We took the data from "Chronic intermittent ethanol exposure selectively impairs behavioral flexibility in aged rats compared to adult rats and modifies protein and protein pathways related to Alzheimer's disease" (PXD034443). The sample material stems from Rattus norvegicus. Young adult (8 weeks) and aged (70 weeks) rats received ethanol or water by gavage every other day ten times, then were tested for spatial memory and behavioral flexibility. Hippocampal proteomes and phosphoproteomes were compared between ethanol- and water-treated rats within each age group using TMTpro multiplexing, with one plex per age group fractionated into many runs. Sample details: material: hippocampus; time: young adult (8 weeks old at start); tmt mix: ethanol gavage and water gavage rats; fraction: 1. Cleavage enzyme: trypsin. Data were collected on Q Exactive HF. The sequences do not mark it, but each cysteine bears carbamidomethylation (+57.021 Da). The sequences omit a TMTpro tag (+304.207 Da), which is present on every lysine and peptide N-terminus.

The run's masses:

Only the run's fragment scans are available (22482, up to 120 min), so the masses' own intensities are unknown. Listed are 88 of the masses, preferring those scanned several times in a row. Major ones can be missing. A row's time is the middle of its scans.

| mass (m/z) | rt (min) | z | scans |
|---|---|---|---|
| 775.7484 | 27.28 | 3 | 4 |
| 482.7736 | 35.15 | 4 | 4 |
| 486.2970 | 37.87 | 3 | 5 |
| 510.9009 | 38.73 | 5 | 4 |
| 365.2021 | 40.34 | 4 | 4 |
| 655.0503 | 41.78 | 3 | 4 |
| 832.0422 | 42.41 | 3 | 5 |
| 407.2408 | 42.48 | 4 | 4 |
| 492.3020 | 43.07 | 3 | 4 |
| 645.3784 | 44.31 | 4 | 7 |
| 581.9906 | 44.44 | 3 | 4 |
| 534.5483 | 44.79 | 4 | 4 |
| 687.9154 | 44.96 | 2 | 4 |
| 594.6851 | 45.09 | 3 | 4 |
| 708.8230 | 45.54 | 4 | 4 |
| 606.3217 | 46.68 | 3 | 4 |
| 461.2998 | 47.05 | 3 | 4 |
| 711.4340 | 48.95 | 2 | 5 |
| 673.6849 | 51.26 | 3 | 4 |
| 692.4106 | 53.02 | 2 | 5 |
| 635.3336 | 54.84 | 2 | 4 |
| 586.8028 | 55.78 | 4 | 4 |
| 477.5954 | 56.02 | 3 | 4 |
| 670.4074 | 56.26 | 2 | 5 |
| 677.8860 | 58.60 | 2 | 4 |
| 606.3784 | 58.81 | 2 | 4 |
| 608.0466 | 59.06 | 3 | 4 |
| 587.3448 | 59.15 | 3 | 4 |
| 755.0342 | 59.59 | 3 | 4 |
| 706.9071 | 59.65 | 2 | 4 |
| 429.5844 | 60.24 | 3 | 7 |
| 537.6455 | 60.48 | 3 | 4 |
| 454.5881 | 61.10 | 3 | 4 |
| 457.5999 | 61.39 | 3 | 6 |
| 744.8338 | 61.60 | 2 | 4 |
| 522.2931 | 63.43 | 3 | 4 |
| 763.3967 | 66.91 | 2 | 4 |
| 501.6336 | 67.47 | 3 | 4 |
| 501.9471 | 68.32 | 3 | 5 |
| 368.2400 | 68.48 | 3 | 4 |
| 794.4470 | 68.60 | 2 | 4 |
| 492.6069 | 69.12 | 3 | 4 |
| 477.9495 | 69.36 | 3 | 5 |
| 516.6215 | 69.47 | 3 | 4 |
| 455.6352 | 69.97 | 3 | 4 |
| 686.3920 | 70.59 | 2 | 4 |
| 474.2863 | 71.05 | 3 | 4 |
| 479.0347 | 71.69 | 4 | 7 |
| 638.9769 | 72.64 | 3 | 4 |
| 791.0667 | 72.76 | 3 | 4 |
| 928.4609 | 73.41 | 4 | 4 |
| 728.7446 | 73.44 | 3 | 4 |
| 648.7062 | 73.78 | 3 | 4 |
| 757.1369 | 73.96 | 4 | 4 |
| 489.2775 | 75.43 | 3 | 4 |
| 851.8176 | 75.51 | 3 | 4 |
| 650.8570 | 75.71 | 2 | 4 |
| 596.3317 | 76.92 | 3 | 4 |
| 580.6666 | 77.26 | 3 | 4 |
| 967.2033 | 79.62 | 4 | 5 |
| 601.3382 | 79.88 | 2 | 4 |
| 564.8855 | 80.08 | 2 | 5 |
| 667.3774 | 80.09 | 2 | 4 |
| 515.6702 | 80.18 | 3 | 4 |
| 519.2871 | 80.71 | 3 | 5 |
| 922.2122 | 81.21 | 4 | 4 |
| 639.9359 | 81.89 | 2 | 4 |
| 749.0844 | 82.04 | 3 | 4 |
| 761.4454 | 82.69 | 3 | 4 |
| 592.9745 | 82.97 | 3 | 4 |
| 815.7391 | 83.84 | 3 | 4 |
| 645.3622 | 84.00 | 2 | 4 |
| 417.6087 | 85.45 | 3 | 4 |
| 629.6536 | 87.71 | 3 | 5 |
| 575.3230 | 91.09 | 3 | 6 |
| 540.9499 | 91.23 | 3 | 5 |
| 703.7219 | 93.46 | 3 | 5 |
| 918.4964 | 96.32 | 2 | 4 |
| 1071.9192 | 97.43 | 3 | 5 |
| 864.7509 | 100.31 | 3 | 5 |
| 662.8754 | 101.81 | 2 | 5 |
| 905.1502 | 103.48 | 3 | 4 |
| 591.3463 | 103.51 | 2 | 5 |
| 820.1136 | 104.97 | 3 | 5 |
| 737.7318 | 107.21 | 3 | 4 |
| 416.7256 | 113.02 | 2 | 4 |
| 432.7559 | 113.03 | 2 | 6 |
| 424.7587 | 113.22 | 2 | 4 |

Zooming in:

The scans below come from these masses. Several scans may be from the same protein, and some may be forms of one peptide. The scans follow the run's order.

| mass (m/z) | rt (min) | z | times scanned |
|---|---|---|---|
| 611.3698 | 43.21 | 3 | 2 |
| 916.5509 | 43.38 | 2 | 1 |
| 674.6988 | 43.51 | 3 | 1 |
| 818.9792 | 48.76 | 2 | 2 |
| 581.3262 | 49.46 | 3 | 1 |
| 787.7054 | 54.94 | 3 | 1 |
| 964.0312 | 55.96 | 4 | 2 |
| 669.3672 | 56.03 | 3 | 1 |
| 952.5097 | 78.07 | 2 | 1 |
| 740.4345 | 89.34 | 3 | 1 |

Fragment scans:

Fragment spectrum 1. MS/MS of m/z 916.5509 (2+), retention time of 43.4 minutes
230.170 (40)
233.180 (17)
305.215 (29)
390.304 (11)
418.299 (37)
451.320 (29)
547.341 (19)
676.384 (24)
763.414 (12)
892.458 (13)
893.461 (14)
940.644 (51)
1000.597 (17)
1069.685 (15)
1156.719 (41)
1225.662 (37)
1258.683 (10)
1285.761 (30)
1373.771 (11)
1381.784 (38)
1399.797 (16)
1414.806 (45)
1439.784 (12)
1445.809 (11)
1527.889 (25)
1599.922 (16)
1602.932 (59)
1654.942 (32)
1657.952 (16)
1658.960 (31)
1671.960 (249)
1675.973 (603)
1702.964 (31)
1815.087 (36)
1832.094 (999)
Peak identities:
451.32: y1 +K
940.64: y3 +GK
1069.69: y4 +E
1156.72: y5 +S
1285.76: y6 +E
1414.81: y7 +E
418.30: b1 +L
547.34: b2 +E
676.38: b3 +E
763.41: b4 +S
892.46: b5 +E
1381.78: b7 +GK
390.30: a1
1832.09: precursor
305.22: whole tag
893.46: b5+i
Top candidate: LEESEGKK
ID confidence: strong, 90%
Could also be: -

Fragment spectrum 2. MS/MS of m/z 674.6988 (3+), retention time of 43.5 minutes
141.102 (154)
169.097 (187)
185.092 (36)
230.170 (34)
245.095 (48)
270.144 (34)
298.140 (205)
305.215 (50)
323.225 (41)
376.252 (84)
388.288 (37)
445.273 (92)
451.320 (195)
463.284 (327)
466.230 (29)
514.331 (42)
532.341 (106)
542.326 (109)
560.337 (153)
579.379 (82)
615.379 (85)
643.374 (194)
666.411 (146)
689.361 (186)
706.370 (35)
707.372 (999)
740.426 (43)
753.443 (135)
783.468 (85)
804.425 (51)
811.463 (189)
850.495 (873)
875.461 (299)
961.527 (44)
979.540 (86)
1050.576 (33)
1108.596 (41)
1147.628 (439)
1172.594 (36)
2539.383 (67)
Peak identities:
451.32: y1 +K
579.38: y2 +Q
666.41: y3 +S
753.44: y4 +S
850.50: y5 +P
979.54: y6 +E
1050.58: y7 +A
1147.63: y8 +P
376.25: b1 +A
463.28: b2 +S
560.34: b3 +P
707.37: b4 +M[+15.9949]
804.43: b5 +P
875.46: b6 +A
1172.59: b9 +PAE
961.53: y6-H2O
445.27: b2-H2O
542.33: b3-H2O
643.37: b4-CH4SO
689.36: b4-H2O
740.43: b5-CH4SO
811.46: b6-CH4SO
1108.60: b9-CH4SO
532.34: a3
141.10: internal PA-CO
169.10: internal PA
185.09: internal SP
245.10: internal PM[+15.9949]
298.14: internal PAE
466.23: internal PAPAE
305.22: whole tag
Top candidate: ASPM[+15.9949]PAPAEPSSQK
ID confidence: very strong, 99%
Could also be: -

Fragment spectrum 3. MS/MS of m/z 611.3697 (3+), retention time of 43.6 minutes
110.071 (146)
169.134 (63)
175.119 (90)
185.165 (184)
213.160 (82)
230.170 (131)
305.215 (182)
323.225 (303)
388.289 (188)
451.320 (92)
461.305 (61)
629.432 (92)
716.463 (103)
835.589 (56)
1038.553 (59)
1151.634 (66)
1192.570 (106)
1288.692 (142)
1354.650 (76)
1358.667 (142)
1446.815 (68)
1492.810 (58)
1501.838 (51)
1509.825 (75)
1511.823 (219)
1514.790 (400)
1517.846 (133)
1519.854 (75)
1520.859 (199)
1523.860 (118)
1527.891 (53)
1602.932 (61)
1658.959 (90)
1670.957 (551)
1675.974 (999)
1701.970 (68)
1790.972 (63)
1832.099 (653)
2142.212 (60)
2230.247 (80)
Peak identities:
451.32: y1 +K
1832.10: precursor
305.22: whole tag
Top candidate: LEESEGKK
ID confidence: weak, 60%
Could also be: another sequence or form (weak, 40%)

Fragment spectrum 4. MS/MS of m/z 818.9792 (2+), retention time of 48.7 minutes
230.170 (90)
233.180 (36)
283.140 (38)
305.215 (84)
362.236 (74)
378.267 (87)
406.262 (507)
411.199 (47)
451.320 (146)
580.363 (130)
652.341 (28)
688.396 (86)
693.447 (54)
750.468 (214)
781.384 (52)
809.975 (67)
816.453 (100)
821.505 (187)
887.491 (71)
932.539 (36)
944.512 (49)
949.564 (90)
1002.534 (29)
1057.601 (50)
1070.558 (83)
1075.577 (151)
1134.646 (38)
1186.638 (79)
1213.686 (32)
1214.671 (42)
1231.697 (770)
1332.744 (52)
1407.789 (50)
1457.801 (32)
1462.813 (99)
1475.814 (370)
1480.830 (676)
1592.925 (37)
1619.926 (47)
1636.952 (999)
Peak identities:
451.32: y1 +K
580.36: y2 +E
693.45: y3 +L
750.47: y4 +G
821.51: y5 +A
949.56: y6 +Q
1134.65: y8 +GQ
1231.70: y9 +P
406.26: b1 +T
688.40: b4 +PGQ
816.45: b5 +Q
887.49: b6 +A
944.51: b7 +G
1057.60: b8 +L
1186.64: b9 +E
932.54: y6-NH3
1213.69: y9-H2O
1214.67: y9-NH3
378.27: a1
809.98: precursor-H2O^2
1636.95: precursor
283.14: internal PGQ
411.20: internal PGQQ
305.22: whole tag
Top candidate: TPGQQAGLEK
ID confidence: very strong, 99%
Could also be: -

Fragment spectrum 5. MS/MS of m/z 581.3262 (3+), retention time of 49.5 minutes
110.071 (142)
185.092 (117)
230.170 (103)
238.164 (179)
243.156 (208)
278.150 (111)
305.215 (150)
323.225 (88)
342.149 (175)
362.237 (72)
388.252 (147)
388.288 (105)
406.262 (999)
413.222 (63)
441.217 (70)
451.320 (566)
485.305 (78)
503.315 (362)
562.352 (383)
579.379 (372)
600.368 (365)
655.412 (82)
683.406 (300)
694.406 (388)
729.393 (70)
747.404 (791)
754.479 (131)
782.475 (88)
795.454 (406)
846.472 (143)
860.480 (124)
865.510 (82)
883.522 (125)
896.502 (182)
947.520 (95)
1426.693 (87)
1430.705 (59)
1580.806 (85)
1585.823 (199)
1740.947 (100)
Peak identities:
451.32: y1 +K
579.38: y2 +Q
694.41: y3 +D
795.45: y4 +T
896.50: y5 +T
406.26: b1 +T
503.32: b2 +P
600.37: b3 +P
747.40: b4 +M[+15.9949]
846.47: b5 +V
947.52: b6 +T
562.35: y2-NH3
485.31: b2-H2O
683.41: b4-CH4SO
729.39: b4-H2O
782.48: b5-CH4SO
883.52: b6-CH4SO
342.15: internal PPM[+15.9949]
441.22: internal PPM[+15.9949]V
305.22: whole tag
Top candidate: TPPM[+15.9949]VTTDQK
ID confidence: very strong, 99%
Could also be: -

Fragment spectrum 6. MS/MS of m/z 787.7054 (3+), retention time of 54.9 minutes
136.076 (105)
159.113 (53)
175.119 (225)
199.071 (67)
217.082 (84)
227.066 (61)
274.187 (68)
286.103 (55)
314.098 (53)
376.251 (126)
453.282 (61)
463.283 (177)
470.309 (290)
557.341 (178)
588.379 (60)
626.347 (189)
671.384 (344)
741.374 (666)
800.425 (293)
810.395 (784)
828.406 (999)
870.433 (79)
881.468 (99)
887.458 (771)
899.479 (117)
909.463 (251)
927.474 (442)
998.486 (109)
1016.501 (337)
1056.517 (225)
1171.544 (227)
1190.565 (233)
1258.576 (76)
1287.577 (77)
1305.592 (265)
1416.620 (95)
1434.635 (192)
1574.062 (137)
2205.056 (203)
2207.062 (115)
Peak identities:
175.12: y1 +R
274.19: y2 +V
470.31: y4 +PV
557.34: y5 +S
671.38: y6 +N
800.43: y7 +E
887.46: y8 +S
1016.50: y9 +E
1190.57: y11 +SS
1305.59: y12 +D
1434.64: y13 +E
376.25: b1 +A
463.28: b2 +S
626.35: b3 +Y
741.37: b4 +D
828.41: b5 +S
927.47: b6 +V
1056.52: b7 +E
1171.54: b8 +D
1258.58: b9 +S
453.28: y4-NH3
870.43: y8-NH3
998.49: y9-H2O
1287.58: y12-H2O
1416.62: y13-H2O
810.40: b5-H2O
909.46: b6-H2O
899.48: a6
199.07: internal SE-H2O
217.08: internal SE
136.08: Y immonium
Top candidate: ASYDSVEDSSESENSPVVR
ID confidence: very strong, 99%
Could also be: -

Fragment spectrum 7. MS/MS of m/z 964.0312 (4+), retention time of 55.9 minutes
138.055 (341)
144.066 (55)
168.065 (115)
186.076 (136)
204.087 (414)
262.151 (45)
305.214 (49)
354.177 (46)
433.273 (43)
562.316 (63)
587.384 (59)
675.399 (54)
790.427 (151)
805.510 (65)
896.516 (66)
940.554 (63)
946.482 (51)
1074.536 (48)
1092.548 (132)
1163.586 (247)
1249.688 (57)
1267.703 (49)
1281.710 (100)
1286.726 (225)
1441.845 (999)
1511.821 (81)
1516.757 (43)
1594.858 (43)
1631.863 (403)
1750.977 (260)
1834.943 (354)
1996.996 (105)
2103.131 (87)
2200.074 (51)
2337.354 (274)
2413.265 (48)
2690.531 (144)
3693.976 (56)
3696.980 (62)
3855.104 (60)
Peak identities:
805.51: y5
1441.85: y11
1750.98: y14 +PPD
2337.35: y17 +PGK
2690.53: y20 +PQQ
433.27: b1 +Q
562.32: b2 +E
675.40: b3 +L
790.43: b4 +D
1092.55: b7 +SSQ
1163.59: b8 +A
1516.76: b11 +PQQ
2103.13: b14 +PGK
946.48: b6-H2O
1074.54: b7-H2O
354.18: internal PQQ
587.38: internal PGK
896.52: internal PGKPPD
940.55: internal PQQPGK
305.21: whole tag
Top candidate: QELDSSQAPQQPGKPPDPGRPTQPGLSK
ID confidence: strong, 90%
Could also be: -

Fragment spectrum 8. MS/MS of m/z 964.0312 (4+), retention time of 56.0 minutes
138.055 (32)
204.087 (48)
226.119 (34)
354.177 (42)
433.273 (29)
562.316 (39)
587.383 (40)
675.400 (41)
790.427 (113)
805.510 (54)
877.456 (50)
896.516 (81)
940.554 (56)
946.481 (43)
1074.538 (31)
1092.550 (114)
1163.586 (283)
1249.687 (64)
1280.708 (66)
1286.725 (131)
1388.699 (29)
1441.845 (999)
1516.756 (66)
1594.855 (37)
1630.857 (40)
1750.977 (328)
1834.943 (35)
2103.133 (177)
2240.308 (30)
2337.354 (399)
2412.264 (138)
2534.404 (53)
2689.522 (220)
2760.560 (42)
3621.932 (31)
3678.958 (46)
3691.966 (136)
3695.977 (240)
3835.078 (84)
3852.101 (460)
Same precursor as scan 7 and at about the same time. The peaks in common include that scan's b7, b8, b11, b14, y5, y11, y14 and y17.
Peak identities:
805.51: y5
1441.85: y11
1750.98: y14 +PPD
2240.31: y16 +GK
2337.35: y17 +P
433.27: b1 +Q
562.32: b2 +E
675.40: b3 +L
790.43: b4 +D
877.46: b5 +S
1092.55: b7 +SQ
1163.59: b8 +A
1388.70: b10 +PQ
1516.76: b11 +Q
2103.13: b14 +PGK
2412.26: b17 +PPD
946.48: b6-H2O
1074.54: b7-H2O
226.12: internal PQ
354.18: internal PQQ
587.38: internal PGK
896.52: internal PGKPPD
940.55: internal PQQPGK
Top candidate: QELDSSQAPQQPGKPPDPGRPTQPGLSK
ID confidence: strong, 90%
Could also be: -

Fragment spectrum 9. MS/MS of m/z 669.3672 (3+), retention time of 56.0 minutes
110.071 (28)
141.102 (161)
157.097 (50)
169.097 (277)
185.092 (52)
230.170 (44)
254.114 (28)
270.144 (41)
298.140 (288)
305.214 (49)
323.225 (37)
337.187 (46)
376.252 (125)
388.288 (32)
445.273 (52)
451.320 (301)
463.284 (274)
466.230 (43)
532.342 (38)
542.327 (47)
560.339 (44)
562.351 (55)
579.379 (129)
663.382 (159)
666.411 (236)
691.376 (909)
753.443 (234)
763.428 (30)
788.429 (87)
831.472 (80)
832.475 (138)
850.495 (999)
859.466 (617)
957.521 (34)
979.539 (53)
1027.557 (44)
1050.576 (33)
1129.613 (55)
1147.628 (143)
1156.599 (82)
Relative to scan 2, this peptide measures about 15.99 Da lighter. Shared peaks include that scan's y1, y2, y3, y4, y5, y6, y7 and y8. Shifted by that mass: scan 2's b4 to 691.38, b5 to 788.43, b6 to 859.47, b9 to 1156.60.
Peak identities:
451.32: y1 +K
579.38: y2 +Q
666.41: y3 +S
753.44: y4 +S
850.50: y5 +P
979.54: y6 +E
1050.58: y7 +A
1147.63: y8 +P
376.25: b1 +A
463.28: b2 +S
560.34: b3 +P
691.38: b4 +M
788.43: b5 +P
859.47: b6 +A
1027.56: b8 +PA
1156.60: b9 +E
562.35: y2-NH3
1129.61: y8-H2O
445.27: b2-H2O
542.33: b3-H2O
532.34: a3
663.38: a4
831.47: a6
141.10: internal PA-CO
157.10: internal SP-CO
169.10: internal PA
185.09: internal SP
298.14: internal PAE
337.19: internal PAPA
466.23: internal PAPAE
305.21: whole tag
Top candidate: ASPMPAPAEPSSQK
ID confidence: very strong, 99%
Could also be: -

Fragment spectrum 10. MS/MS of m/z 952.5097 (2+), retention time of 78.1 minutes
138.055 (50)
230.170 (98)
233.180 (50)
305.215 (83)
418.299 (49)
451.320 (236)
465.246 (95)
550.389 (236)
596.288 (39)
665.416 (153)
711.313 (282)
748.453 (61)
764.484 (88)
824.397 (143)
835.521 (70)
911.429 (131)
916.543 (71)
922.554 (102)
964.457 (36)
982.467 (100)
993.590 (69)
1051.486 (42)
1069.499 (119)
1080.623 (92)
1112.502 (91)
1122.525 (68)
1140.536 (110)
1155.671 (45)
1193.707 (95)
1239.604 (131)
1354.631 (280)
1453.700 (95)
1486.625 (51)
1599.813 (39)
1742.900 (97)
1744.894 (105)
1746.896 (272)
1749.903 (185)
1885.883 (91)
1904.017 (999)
Peak identities:
451.32: y1 +K
550.39: y2 +V
665.42: y3 +D
764.48: y4 +V
835.52: y5 +A
922.55: y6 +S
993.59: y7 +A
1080.62: y8 +S
1193.71: y9 +L
465.25: b1 +C
596.29: b2 +M
711.31: b3 +D
824.40: b4 +L
911.43: b5 +S
982.47: b6 +A
1069.50: b7 +S
1140.54: b8 +A
1239.60: b9 +V
1354.63: b10 +D
1453.70: b11 +V
964.46: b6-H2O
1051.49: b7-H2O
1122.53: b8-H2O
1904.02: precursor
305.22: whole tag
Top candidate: CMDLSASAVDVK
ID confidence: very strong, 99%
Could also be: -

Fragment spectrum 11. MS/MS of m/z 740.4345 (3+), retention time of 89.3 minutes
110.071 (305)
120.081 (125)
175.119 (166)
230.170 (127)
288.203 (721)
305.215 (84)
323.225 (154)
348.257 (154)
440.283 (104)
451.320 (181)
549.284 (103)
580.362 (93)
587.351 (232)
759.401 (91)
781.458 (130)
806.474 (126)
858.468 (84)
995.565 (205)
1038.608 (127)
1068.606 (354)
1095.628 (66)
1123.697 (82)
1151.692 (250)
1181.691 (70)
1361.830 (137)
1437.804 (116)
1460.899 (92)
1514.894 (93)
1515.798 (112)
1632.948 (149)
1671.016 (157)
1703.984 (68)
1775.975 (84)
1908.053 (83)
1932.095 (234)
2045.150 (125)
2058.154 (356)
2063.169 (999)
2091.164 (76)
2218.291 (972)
Peak identities:
175.12: y1 +R
288.20: y2 +L
587.35: y5 +AID
759.40: y7 +GD
858.47: y8 +V
1068.61: y10 +PL
1181.69: y11 +L
1671.02: y13 +GK
549.28: b2 +EN[+0.9840]
1038.61: b4 +GK
1151.69: b5 +L
1361.83: b7 +PL
1460.90: b8 +V
1632.95: b10 +GD
1703.98: b11 +A
1932.10: b13 +ID
1123.70: a5
305.22: whole tag
Top candidate: EN[+0.9840]GKLPLVGDAIDLR
ID confidence: very strong, 98%
Could also be: -

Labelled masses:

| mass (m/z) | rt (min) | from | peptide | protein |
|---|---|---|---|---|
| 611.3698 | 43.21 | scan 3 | LEESEGKK (uncertain) | Pclo, if the peptide is right |
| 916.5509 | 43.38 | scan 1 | LEESEGKK | Pclo |
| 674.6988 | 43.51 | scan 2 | ASPM[+15.9949]PAPAEPSSQK | Pclo |
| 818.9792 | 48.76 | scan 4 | TPGQQAGLEK | Pclo |
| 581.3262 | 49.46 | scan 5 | TPPM[+15.9949]VTTDQK | Pclo |
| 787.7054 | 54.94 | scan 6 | ASYDSVEDSSESENSPVVR | Pclo |
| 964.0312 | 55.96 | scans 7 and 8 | QELDSSQAPQQPGKPPDPGRPTQPGLSK | Pclo |
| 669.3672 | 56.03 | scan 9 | ASPMPAPAEPSSQK | Pclo |
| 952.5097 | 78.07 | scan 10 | CMDLSASAVDVK | a variant or close relative of Pclo |
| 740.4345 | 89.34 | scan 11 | EN[+0.9840]GKLPLVGDAIDLR | a variant or close relative of Pclo |

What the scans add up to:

- Scans 1, 2, 4, 5, 6, 7, 8, 9, 10 and 11: 8 peptides of Protein piccolo (Pclo, Q9JKS6) or of its close relatives. Scan 3 may belong here too.